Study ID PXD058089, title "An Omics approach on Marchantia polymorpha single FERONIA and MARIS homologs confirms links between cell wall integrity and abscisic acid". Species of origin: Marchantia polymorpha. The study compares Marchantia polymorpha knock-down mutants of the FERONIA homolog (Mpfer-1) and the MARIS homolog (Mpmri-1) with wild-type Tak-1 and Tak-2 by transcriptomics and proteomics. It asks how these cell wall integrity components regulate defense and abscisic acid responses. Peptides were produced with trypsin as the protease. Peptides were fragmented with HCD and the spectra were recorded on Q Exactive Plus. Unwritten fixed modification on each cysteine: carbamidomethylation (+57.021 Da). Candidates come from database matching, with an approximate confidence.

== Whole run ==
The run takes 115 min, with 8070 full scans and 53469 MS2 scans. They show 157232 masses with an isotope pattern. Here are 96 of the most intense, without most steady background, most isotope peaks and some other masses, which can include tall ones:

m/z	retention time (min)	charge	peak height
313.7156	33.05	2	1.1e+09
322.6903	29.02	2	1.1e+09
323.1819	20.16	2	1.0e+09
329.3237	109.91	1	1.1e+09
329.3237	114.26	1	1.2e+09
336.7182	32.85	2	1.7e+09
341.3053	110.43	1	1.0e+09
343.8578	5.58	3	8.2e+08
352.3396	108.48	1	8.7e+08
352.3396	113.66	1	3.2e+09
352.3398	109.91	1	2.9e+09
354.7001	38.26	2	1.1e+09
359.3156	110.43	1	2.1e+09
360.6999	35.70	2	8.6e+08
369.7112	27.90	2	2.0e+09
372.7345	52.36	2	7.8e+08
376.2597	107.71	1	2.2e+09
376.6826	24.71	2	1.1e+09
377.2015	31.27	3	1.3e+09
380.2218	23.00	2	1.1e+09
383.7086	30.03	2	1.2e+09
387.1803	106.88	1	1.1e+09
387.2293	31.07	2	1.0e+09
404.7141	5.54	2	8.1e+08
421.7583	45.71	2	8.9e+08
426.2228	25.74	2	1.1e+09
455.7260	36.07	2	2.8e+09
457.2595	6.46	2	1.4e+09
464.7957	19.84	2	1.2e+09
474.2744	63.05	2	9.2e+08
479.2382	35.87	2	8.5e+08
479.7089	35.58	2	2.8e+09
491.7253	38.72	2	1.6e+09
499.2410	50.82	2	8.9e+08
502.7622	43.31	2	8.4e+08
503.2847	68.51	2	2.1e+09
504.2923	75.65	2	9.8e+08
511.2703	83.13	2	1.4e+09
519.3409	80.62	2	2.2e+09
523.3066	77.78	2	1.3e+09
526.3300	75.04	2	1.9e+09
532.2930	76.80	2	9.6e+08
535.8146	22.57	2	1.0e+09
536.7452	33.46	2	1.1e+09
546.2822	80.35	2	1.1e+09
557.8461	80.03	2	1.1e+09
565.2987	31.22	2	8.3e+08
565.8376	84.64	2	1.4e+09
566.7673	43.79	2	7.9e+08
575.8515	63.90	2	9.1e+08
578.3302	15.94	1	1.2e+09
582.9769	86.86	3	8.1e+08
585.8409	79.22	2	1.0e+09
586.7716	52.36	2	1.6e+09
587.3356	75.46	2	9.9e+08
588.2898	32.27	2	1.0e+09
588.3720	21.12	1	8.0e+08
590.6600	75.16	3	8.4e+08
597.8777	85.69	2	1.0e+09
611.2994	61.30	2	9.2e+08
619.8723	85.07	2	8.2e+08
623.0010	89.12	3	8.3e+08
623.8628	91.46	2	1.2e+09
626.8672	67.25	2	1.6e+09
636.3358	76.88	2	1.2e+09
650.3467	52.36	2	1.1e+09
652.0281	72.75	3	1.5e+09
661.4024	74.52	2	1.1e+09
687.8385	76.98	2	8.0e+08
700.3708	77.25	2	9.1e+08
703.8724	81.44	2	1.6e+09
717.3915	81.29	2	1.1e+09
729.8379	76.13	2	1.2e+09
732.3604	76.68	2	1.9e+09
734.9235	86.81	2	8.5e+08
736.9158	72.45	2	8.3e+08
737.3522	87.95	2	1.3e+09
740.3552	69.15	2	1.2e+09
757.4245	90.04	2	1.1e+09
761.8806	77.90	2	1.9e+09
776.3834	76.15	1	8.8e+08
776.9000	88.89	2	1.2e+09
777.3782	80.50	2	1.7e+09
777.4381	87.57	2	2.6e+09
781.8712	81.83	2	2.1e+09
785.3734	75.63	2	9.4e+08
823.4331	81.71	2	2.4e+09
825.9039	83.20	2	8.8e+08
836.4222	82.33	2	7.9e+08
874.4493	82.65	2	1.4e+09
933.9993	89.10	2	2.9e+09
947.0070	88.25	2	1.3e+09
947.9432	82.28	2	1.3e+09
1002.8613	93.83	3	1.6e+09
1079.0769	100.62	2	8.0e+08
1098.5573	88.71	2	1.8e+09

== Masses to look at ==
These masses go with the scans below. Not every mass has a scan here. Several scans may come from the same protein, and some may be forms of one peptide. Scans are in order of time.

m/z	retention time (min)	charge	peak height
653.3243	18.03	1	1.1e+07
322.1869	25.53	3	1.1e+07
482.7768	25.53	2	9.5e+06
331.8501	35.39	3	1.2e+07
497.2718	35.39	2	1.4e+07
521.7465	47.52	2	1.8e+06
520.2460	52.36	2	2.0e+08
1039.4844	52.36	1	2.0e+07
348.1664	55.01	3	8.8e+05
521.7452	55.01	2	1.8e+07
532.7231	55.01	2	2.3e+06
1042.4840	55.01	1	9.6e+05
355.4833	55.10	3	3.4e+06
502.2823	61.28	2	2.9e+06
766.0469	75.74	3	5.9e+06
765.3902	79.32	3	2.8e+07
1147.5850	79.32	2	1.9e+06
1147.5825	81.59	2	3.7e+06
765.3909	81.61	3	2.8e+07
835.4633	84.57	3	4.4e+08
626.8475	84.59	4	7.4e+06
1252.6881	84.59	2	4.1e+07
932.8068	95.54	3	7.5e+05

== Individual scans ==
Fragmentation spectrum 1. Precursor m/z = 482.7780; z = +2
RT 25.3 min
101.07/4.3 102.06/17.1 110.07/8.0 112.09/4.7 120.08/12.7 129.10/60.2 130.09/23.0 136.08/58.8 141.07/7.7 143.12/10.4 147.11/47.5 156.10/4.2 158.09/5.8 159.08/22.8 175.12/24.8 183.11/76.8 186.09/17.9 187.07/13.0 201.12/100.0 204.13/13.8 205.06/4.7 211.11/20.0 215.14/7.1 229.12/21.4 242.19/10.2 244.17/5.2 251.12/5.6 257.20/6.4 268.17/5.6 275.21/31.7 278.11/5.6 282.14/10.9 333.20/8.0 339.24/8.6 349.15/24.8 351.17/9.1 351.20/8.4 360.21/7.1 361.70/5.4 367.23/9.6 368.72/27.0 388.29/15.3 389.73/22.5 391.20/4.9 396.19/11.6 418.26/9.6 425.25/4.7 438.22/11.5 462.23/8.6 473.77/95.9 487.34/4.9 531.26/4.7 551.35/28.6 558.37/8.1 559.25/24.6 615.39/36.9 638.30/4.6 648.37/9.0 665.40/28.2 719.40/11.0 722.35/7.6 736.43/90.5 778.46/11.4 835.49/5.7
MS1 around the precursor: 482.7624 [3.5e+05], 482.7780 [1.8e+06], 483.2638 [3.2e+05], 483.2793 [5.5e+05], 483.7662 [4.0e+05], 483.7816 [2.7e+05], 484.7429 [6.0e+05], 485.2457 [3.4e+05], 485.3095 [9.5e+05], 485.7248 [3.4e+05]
First choice: EVANYLKK (0.99)
Source protein: a variant or close relative of isoleucine--tRNA ligase (AXG93_4689s1280, A0A176WLX9)
Marked peaks: y1 147.11 | y2 275.21 | y3 388.29 | y4 551.35 | y5 665.40 | y5²⁺ 333.20 | y6 736.43 | y6²⁺ 368.72 | y7 835.49 | y7²⁺ 418.26 | b2 229.12 | y1-H2O 129.10 | y1-NH3 130.09 | y2-H2O 257.20 | y5-NH3 648.37 | y6-NH3 719.40 | y6-NH3²⁺ 360.21 | b2-H2O 211.11 | b3-H2O 282.14 | b4-H2O 396.19 | b5-H2O 559.25 | a1 102.06 | a2 201.12 | precursor-H2O²⁺ 473.77 | int(AN-CO) 158.09 | int(AN) 186.09 | int(LK) 242.19 | int(NY) 278.11 | int(ANY) 349.15 | int(NYL) 391.20 | int(ANYL) 462.23 | imm. Y 136.08
Apparently also in the isolation window: DAYGAALRK/2 at m/z 482.76, with b2 187.07 | y4 487.34 | y5 558.37 | y6 615.39 | y7 778.46

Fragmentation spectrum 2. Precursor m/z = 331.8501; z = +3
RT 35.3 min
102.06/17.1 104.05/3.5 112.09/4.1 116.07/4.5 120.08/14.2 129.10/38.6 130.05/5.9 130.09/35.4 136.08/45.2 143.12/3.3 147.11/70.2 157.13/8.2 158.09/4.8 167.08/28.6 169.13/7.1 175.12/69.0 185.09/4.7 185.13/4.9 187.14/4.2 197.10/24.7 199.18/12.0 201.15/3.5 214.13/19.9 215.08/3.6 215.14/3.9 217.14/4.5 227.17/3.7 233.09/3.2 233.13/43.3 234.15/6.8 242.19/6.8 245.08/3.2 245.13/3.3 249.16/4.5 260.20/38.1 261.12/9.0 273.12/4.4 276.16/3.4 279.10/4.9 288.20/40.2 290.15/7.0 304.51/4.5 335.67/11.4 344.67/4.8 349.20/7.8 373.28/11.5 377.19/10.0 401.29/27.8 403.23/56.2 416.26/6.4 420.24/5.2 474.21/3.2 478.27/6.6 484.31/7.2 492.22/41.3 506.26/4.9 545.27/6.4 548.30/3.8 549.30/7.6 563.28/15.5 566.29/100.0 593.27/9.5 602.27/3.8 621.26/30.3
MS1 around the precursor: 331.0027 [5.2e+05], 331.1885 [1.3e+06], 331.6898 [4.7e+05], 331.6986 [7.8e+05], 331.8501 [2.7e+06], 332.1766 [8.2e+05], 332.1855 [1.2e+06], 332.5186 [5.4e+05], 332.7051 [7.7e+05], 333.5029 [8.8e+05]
First choice: GRYDEIIK (0.99)
Source protein: a variant or close relative of isoleucine--tRNA ligase (AXG93_4689s1280, A0A176WLX9)
Marked peaks: y1 147.11 | y2 260.20 | y3 373.28 | y3²⁺ 187.14 | b2 214.13 | b3 377.19 | b4 492.22 | b5 621.26 | y1-H2O 129.10 | y1-NH3 130.09 | y2-H2O 242.19 | y4-H2O 484.31 | b2-NH3 197.10 | b4-H2O 474.21 | a3 349.20 | a5 593.27 | imm. E 102.06 | imm. R-NH3 112.09 | imm. Y 136.08

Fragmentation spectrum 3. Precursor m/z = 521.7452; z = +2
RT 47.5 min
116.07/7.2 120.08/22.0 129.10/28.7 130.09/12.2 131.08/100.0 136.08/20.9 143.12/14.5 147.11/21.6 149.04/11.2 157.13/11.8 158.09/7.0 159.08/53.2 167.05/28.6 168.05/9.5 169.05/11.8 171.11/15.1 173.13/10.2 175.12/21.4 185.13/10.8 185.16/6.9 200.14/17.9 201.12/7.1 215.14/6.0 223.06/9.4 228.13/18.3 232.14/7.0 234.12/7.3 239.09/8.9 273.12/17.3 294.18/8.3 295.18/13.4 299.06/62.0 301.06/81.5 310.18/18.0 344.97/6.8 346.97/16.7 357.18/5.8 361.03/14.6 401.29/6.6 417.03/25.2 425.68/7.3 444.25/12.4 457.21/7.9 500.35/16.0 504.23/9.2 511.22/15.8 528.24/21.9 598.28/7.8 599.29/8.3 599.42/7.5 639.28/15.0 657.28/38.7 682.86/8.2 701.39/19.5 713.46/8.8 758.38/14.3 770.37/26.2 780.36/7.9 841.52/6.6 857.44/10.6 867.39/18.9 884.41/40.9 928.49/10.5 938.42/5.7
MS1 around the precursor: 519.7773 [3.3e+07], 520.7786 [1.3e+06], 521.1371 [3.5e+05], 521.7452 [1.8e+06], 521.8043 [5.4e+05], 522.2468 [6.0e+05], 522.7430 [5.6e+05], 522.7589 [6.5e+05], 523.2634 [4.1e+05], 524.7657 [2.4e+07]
First choice: SANLEW[Dioxidation]YK (0.90)
Source protein: a variant or close relative of isoleucine--tRNA ligase (AXG93_4689s1280, A0A176WLX9)
Marked peaks: y1 147.11 | y2 310.18 | y3 528.24 | y4 657.28 | y5 770.37 | y6 884.41 | b2 159.08 | b3 273.12 | y1-H2O 129.10 | y1-NH3 130.09 | y3-NH3 511.22 | y4-H2O 639.28 | y6-NH3 867.39 | y7-NH3 938.42 | a2 131.08 | int(NLE) 357.18 | imm. Y 136.08

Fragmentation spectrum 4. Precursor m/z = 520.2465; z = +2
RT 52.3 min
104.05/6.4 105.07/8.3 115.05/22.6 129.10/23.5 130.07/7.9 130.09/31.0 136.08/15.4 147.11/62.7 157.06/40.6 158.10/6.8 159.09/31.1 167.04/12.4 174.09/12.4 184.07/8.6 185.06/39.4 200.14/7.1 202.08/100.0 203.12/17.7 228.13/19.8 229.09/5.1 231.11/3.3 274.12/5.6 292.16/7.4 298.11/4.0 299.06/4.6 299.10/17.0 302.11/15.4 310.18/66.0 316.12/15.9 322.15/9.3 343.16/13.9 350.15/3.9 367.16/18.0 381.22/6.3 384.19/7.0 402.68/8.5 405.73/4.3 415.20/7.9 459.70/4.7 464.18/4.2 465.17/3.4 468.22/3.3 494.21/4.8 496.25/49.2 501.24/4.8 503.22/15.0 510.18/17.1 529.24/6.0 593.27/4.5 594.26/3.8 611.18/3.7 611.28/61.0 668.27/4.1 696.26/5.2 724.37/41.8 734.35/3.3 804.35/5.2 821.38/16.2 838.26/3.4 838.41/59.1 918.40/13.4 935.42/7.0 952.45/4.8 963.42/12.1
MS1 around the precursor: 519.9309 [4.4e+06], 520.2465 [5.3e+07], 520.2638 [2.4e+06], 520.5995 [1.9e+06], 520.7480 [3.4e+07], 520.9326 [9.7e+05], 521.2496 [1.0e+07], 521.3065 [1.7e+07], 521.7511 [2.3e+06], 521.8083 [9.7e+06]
First choice: SNNLDWYK (0.99)
Source protein: a variant or close relative of isoleucine--tRNA ligase (AXG93_4689s1280, A0A176WLX9)
Marked peaks: y1 147.11 | y2 310.18 | y3 496.25 | y4 611.28 | y5 724.37 | y6 838.41 | y7 952.45 | b2 202.08 | b3 316.12 | y1-H2O 129.10 | y1-NH3 130.09 | y2-H2O 292.16 | y4-H2O 593.27 | y4-NH3 594.26 | y6-NH3 821.38 | y7-NH3 935.42 | y7-NH3²⁺ 468.22 | b2-H2O 184.07 | b2-NH3 185.06 | b3-H2O 298.11 | b3-NH3 299.10 | a2 174.09 | int(NL-CO) 200.14 | int(NL) 228.13 | int(NN) 229.09 | int(DW-CO) 274.12 | int(DW) 302.11 | int(WY-CO) 322.15 | int(NLD) 343.16 | int(WY) 350.15 | int(LDW) 415.20 | int(DWY) 465.17 | int(NLDW) 529.24 | imm. Y 136.08 | imm. W 159.09

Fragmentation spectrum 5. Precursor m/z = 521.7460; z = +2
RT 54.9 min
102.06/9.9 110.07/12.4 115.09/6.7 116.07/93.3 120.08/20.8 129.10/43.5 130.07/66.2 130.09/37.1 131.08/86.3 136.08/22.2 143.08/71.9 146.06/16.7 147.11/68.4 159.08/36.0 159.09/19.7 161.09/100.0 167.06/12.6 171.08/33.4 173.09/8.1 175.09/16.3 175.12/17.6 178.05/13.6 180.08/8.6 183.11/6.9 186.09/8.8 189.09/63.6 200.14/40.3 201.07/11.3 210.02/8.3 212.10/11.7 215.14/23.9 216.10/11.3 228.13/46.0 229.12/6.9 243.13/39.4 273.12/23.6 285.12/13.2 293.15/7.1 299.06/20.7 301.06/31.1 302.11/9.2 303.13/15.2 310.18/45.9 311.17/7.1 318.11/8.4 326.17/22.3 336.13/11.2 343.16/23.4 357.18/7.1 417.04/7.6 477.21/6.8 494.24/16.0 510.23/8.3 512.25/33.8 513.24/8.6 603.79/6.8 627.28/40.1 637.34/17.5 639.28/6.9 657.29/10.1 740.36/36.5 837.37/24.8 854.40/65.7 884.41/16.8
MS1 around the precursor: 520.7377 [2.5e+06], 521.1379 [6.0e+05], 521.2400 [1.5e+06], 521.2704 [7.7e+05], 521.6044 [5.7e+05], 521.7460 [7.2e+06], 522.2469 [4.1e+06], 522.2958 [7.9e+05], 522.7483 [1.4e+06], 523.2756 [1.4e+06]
Same precursor as scan 3, but 7 min later. Shared peaks include scan 3's b2, b3, y1, y2, y4 and y6.
First choice: SANLEW[Dioxidation]YK (0.90)
Source protein: a variant or close relative of isoleucine--tRNA ligase (AXG93_4689s1280, A0A176WLX9)
Marked peaks: y1 147.11 | y2 310.18 | y4 657.29 | y6 884.41 | b2 159.08 | b3 273.12 | y1-H2O 129.10 | y1-NH3 130.09 | y2-NH3 293.15 | y3-H2O 510.23 | y4-H2O 639.28 | a2 131.08 | precursor-NH3²⁺ 513.24 | int(NLE) 357.18 | imm. E 102.06 | imm. Y 136.08 | imm. W 159.09

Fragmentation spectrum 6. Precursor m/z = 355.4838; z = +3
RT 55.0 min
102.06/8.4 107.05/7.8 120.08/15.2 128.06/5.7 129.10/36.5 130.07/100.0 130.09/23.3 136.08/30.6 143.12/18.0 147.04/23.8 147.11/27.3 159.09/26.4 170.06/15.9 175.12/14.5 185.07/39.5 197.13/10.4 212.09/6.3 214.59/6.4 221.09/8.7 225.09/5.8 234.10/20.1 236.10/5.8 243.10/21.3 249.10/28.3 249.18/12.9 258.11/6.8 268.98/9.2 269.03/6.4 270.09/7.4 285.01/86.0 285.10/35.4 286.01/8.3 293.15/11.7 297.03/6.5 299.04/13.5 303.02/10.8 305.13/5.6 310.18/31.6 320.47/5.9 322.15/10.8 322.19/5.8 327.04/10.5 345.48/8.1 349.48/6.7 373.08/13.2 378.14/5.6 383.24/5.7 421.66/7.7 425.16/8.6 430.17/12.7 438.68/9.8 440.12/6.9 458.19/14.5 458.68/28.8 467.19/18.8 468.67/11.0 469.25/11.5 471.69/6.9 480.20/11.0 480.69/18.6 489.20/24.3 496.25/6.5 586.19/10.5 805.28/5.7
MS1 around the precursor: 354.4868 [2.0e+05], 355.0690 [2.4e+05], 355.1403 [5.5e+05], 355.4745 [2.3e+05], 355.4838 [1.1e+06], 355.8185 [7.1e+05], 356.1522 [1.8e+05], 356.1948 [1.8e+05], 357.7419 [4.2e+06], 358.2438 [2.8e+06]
First choice: STNLDWYK with a calcium ion in place of two protons (+37.947 Da); the site is not settled (0.90)
Source protein: a variant or close relative of isoleucine--tRNA ligase (AXG93_4689s1280, A0A176WLX9)
Marked peaks: y1 147.11 | y2 310.18 | y3 496.25 | y6²⁺ 438.68 | y7²⁺ 489.20 | y1-H2O 129.10 | y1-NH3 130.09 | y2-NH3 293.15 | y6-NH3²⁺ 430.17 | y7-H2O²⁺ 480.20 | y7-NH3²⁺ 480.69 | precursor-H2O³⁺ 349.48 | imm. Y 136.08 | imm. W 159.09

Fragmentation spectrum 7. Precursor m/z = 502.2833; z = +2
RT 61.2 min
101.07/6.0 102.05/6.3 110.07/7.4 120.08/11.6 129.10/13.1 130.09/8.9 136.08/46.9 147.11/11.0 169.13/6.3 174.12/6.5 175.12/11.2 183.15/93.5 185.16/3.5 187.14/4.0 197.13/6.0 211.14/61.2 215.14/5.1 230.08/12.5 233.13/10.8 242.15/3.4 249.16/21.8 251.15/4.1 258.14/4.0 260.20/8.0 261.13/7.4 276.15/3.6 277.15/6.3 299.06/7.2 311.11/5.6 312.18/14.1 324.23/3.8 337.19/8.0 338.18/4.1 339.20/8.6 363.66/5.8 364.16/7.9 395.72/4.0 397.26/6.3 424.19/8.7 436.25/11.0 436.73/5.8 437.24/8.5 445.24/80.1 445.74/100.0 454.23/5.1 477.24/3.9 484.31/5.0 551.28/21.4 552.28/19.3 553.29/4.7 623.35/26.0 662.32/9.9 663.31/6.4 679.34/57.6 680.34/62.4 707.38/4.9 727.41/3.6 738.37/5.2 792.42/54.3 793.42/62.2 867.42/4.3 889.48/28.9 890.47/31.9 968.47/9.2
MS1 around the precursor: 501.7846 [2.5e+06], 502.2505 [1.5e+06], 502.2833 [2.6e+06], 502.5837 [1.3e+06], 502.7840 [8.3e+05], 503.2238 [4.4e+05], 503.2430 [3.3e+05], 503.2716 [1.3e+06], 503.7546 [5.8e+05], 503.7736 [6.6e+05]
First choice: LPLQDVYR (0.99)
Source protein: a variant or close relative of isoleucine--tRNA ligase (AXG93_4689s1280, A0A176WLX9)
Marked peaks: y1 175.12 | y2 338.18 | y4 552.28 | y5 680.34 | y6 793.42 | y7 890.47 | y7²⁺ 445.74 | b2 211.14 | b3 324.23 | y5-NH3 663.31 | a2 183.15 | int(LQ) 242.15 | int(PLQ) 339.20 | int(PLQD) 454.23 | imm. Q 101.07 | imm. Y 136.08
Apparently also in the isolation window: LYM[Oxidation]LTEDPEHLK/3 at m/z 502.25, with y1 147.11 | y2 260.20 | b2 277.15 | y3 397.26 | b3 424.19 | y5 623.35 | y7 867.42 | y8 968.47

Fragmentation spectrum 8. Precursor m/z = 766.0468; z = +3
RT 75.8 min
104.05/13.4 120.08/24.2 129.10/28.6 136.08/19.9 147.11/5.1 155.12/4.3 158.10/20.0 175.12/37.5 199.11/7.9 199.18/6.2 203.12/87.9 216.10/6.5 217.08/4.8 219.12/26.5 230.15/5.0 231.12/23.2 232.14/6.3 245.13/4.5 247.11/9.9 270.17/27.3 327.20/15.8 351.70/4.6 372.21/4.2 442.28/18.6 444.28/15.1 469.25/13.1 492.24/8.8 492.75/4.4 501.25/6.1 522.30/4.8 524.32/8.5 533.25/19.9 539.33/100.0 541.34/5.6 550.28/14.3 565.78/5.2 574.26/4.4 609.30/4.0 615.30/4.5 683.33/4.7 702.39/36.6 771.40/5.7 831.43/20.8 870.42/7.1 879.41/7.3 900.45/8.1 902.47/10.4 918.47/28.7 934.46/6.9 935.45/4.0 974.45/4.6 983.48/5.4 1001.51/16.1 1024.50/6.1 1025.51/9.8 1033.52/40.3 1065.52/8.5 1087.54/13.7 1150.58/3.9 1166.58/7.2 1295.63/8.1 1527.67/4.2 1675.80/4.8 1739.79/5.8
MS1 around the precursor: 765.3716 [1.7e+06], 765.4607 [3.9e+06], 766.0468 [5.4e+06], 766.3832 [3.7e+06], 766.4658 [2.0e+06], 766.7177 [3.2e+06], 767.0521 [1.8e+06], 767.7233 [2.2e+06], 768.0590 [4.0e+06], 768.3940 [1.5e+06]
First choice: MVPTKPM[Oxidation]TVETFSEYPPLGR (0.99)
Source protein: a variant or close relative of isoleucine--tRNA ligase (AXG93_4689s1280, A0A176WLX9)
Marked peaks: y1 175.12 | y2 232.14 | y4 442.28 | y5 539.33 | y5²⁺ 270.17 | y6 702.39 | y6²⁺ 351.70 | y7 831.43 | y8 918.47 | y10 1166.58 | y11 1295.63 | y15²⁺ 870.42 | y16²⁺ 934.46 | y18²⁺ 1033.52 | b2 231.12 | b9 1001.51 | b10²⁺ 565.78 | b15²⁺ 879.41 | y5-NH3 522.30 | y8-H2O 900.45 | y16-CH4SO²⁺ 902.47 | b9-NH3²⁺ 492.75 | b15-H2O 1739.79 | a2 203.12 | int(PT) 199.11 | int(SE) 217.08 | int(TK) 230.15 | int(PTK) 327.20 | imm. M 104.05 | imm. F 120.08 | imm. Y 136.08

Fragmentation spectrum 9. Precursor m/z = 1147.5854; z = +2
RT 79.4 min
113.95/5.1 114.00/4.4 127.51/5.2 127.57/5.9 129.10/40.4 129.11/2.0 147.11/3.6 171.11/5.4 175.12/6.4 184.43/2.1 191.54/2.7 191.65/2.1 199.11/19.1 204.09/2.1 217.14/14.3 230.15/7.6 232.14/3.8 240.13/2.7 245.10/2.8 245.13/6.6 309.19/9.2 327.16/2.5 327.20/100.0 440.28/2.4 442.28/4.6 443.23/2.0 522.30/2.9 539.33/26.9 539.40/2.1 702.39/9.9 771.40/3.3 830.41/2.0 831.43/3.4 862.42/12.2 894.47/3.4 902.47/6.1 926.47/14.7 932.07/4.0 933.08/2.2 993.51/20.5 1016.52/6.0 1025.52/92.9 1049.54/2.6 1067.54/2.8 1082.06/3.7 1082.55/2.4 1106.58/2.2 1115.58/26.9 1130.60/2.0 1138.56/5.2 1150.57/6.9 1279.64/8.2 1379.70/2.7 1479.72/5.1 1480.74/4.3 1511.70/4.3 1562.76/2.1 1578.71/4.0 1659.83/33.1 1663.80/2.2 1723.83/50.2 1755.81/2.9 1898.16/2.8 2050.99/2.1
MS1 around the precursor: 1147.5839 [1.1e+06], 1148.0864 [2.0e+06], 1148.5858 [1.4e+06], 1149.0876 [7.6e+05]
First choice: MIPTKPM[Oxidation]TVETFAEYPPLGR (0.99)
Source protein: a variant or close relative of isoleucine--tRNA ligase (AXG93_4689s1280, A0A176WLX9)
Marked peaks: y1 175.12 | y2 232.14 | y4 442.28 | y5 539.33 | y6 702.39 | y7 831.43 | y8 902.47 | y9 1049.54 | y10 1150.57 | y11 1279.64 | y13 1479.72 | y15 1723.83 | y15²⁺ 862.42 | y16²⁺ 926.47 | y18²⁺ 1025.52 | y19²⁺ 1082.06 | b2 245.13 | b4 443.23 | b15 1755.81 | y5-NH3 522.30 | y15-CH4SO 1659.83 | y16-CH4SO²⁺ 894.47 | y18-CH4SO²⁺ 993.51 | y18-H2O²⁺ 1016.52 | a2 217.14 | precursor-CH4SO²⁺ 1115.58 | precursor-H2O²⁺ 1138.56 | int(LG) 171.11 | int(PT) 199.11 | int(TK) 230.15 | int(PM[Oxidation]) 245.10 | int(PTK-H2O) 309.19 | int(PTK) 327.20 | int(IPTK) 440.28

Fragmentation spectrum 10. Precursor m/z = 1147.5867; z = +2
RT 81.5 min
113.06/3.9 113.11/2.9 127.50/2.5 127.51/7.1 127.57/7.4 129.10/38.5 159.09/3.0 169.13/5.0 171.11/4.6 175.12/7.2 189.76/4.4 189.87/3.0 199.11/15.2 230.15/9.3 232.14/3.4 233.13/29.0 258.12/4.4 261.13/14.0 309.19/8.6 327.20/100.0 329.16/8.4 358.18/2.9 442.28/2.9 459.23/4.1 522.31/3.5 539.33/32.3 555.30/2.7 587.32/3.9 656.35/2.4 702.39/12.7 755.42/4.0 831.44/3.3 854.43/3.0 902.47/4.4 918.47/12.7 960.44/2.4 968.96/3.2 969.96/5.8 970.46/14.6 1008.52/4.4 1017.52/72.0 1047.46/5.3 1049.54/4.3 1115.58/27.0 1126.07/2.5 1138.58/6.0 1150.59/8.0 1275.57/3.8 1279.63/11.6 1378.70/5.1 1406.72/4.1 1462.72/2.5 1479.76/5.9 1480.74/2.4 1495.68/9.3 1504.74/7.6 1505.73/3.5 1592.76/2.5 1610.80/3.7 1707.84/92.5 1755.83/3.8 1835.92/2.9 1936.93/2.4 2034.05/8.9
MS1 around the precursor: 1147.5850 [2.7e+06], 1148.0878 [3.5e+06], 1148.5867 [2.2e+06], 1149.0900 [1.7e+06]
The same precursor as scan 9, but 2 min later. A modification may sit on another residue here, which would move the fragments between the two sites. Recurring here: scan 9's y4, y5, y6, y7, y8, y9, y10 and y11.
First choice: M[Oxidation]IPTKPMTVETFAEYPPLGR (0.99)
Source protein: a variant or close relative of isoleucine--tRNA ligase (AXG93_4689s1280, A0A176WLX9)
Marked peaks: y1 175.12 | y2 232.14 | y4 442.28 | y5 539.33 | y6 702.39 | y7 831.44 | y8 902.47 | y9 1049.54 | y10 1150.59 | y11 1279.63 | y12 1378.70 | y13 1479.76 | y14 1610.80 | y15 1707.84 | y15²⁺ 854.43 | y16 1835.92 | y16²⁺ 918.47 | y18 2034.05 | y18²⁺ 1017.52 | b2 261.13 | b3 358.18 | b4 459.23 | b5 587.32 | b14 1592.76 | b15 1755.83 | y5-NH3 522.31 | y13-NH3 1462.72 | y18-H2O²⁺ 1008.52 | a2 233.13 | precursor-CH4SO²⁺ 1115.58 | precursor-H2O²⁺ 1138.58 | int(LG) 171.11 | int(PT) 199.11 | int(TK) 230.15 | int(PTK-H2O) 309.19 | int(PTK) 327.20 | int(PTKPM) 555.30

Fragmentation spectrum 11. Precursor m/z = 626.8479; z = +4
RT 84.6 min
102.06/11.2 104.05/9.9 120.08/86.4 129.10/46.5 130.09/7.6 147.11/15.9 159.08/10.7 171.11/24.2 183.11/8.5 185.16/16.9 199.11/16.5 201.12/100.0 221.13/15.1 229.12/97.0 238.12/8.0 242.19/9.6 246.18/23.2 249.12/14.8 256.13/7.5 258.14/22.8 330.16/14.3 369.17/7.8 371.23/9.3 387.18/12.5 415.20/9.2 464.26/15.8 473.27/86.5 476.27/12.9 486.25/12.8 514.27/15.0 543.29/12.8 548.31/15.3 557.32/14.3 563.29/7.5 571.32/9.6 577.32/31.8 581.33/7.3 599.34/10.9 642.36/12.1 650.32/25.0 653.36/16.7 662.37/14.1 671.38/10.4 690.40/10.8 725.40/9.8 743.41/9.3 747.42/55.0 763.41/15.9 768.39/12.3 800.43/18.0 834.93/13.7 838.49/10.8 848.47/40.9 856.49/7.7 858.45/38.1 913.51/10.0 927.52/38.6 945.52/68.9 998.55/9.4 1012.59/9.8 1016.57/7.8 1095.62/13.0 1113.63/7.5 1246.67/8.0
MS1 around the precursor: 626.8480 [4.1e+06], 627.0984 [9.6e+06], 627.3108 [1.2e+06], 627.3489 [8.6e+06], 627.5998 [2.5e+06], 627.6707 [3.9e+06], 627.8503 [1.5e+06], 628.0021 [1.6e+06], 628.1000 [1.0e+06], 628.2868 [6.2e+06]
First choice: VETGVIKPGM[Oxidation]LVTFAPTGLTTEVK (0.99)
Source protein: a variant or close relative of isoleucine--tRNA ligase (AXG93_4689s1280, A0A176WLX9)
Marked peaks: y1 147.11 | y2 246.18 | y4 476.27 | y5 577.32 | y6 690.40 | y7 747.42 | y8 848.47 | y9 945.52 | y9²⁺ 473.27 | y10 1016.57 | b2 229.12 | b3 330.16 | b4 387.18 | b5 486.25 | b6 599.34 | b11²⁺ 571.32 | b13²⁺ 671.38 | y1-H2O 129.10 | y1-NH3 130.09 | y9-H2O 927.52 | y9-H2O²⁺ 464.26 | y10-H2O 998.55 | y12-H2O 1246.67 | b4-H2O 369.17 | b6-H2O 581.33 | b13-H2O²⁺ 662.37 | a2 201.12 | int(TG) 159.08 | int(GL) 171.11 | int(PT) 199.11 | int(TF-CO) 221.13 | int(PTG-H2O) 238.12 | int(IK) 242.19 | int(TF) 249.12 | int(PTG) 256.13 | int(TGV) 258.14 | int(TGVI) 371.23 | int(PGM[Oxidation]L) 415.20 | int(PGM[Oxidation]LV) 514.27 | imm. E 102.06 | imm. M 104.05 | imm. F 120.08

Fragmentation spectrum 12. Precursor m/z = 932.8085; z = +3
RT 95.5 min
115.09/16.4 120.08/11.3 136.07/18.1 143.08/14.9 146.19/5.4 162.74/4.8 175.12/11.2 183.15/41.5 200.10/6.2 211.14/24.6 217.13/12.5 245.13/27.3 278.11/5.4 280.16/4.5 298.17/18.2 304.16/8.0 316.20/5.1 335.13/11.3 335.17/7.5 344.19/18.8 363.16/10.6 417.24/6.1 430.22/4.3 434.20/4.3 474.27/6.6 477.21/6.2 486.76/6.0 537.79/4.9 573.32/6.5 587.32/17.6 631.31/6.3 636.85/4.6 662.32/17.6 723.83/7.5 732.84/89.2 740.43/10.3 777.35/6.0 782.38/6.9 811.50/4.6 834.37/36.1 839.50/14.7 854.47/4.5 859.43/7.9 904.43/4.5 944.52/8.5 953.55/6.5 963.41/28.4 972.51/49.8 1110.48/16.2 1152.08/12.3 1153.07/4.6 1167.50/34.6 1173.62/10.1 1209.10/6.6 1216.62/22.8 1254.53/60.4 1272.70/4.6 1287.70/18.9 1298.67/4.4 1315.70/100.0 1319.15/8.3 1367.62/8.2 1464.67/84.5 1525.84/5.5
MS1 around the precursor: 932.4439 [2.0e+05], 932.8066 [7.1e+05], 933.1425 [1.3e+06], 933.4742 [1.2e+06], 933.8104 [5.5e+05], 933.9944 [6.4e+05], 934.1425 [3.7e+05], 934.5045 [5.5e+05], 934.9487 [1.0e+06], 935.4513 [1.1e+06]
First choice: KVGYNADKIPFVPISGFEGDNMIER (0.99)
Source protein: a variant or close relative of isoleucine--tRNA ligase (AXG93_4689s1280, A0A176WLX9)
Marked peaks: y1 175.12 | y2 304.16 | y3 417.24 | y5 662.32 | y6 777.35 | y7 834.37 | y8 963.41 | y9 1110.48 | y10 1167.50 | y11 1254.53 | y12 1367.62 | y13 1464.67 | y13²⁺ 732.84 | y14²⁺ 782.38 | y16²⁺ 904.43 | y13-H2O²⁺ 723.83 | b2-NH3 211.14 | b8-NH3 859.43 | b8-NH3²⁺ 430.22 | b9-NH3 972.51 | b9-NH3²⁺ 486.76 | b11-NH3 1216.62 | b12-NH3 1315.70 | b14-NH3 1525.84 | int(PF-CO) 217.13 | int(PF) 245.13 | int(YN) 278.11 | int(PIS-H2O) 280.16 | int(PIS) 298.17 | int(GYN) 335.13 | int(PFV) 344.19 | int(VGYN) 434.20 | int(PISGFE) 631.31 | imm. F 120.08 | imm. Y 136.07

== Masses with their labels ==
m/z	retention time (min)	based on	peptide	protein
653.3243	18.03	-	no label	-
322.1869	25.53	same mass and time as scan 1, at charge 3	EVANYLKK	a variant or close relative of isoleucine--tRNA ligase (A0A176WLX9)
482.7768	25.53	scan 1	EVANYLKK	a variant or close relative of isoleucine--tRNA ligase (A0A176WLX9)
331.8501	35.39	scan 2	GRYDEIIK	a variant or close relative of isoleucine--tRNA ligase (A0A176WLX9)
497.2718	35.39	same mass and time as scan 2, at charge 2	GRYDEIIK	a variant or close relative of isoleucine--tRNA ligase (A0A176WLX9)
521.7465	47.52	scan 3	SANLEW[Dioxidation]YK	a variant or close relative of isoleucine--tRNA ligase (A0A176WLX9)
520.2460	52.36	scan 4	SNNLDWYK	a variant or close relative of isoleucine--tRNA ligase (A0A176WLX9)
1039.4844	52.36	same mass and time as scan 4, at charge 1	SNNLDWYK	a variant or close relative of isoleucine--tRNA ligase (A0A176WLX9)
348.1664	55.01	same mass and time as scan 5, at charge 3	SANLEW[Dioxidation]YK	a variant or close relative of isoleucine--tRNA ligase (A0A176WLX9)
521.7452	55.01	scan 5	SANLEW[Dioxidation]YK	a variant or close relative of isoleucine--tRNA ligase (A0A176WLX9)
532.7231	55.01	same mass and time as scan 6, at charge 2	STNLDWYK + a calcium ion in place of two protons (+37.947 Da) (site open)	a variant or close relative of isoleucine--tRNA ligase (A0A176WLX9)
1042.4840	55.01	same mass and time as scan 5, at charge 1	SANLEW[Dioxidation]YK	a variant or close relative of isoleucine--tRNA ligase (A0A176WLX9)
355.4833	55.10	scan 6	STNLDWYK + a calcium ion in place of two protons (+37.947 Da) (site open)	a variant or close relative of isoleucine--tRNA ligase (A0A176WLX9)
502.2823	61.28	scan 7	LPLQDVYR	a variant or close relative of isoleucine--tRNA ligase (A0A176WLX9)
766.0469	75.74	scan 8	MVPTKPM[Oxidation]TVETFSEYPPLGR	a variant or close relative of isoleucine--tRNA ligase (A0A176WLX9)
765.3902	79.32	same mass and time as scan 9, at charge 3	MIPTKPM[Oxidation]TVETFAEYPPLGR	a variant or close relative of isoleucine--tRNA ligase (A0A176WLX9)
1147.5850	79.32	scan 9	MIPTKPM[Oxidation]TVETFAEYPPLGR	a variant or close relative of isoleucine--tRNA ligase (A0A176WLX9)
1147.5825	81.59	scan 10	M[Oxidation]IPTKPMTVETFAEYPPLGR	a variant or close relative of isoleucine--tRNA ligase (A0A176WLX9)
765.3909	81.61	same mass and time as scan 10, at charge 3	M[Oxidation]IPTKPMTVETFAEYPPLGR	a variant or close relative of isoleucine--tRNA ligase (A0A176WLX9)
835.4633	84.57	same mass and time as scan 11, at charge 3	VETGVIKPGM[Oxidation]LVTFAPTGLTTEVK	a variant or close relative of isoleucine--tRNA ligase (A0A176WLX9)
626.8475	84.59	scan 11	VETGVIKPGM[Oxidation]LVTFAPTGLTTEVK	a variant or close relative of isoleucine--tRNA ligase (A0A176WLX9)
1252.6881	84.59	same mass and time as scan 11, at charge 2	VETGVIKPGM[Oxidation]LVTFAPTGLTTEVK	a variant or close relative of isoleucine--tRNA ligase (A0A176WLX9)
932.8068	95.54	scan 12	KVGYNADKIPFVPISGFEGDNMIER	a variant or close relative of isoleucine--tRNA ligase (A0A176WLX9)

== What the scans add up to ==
- Scans 1, 2, 3, 4, 5, 6, 7, 8, 9, 10, 11 and 12: 10 peptides of isoleucine--tRNA ligase (AXG93_4689s1280, A0A176WLX9) or of its close relatives.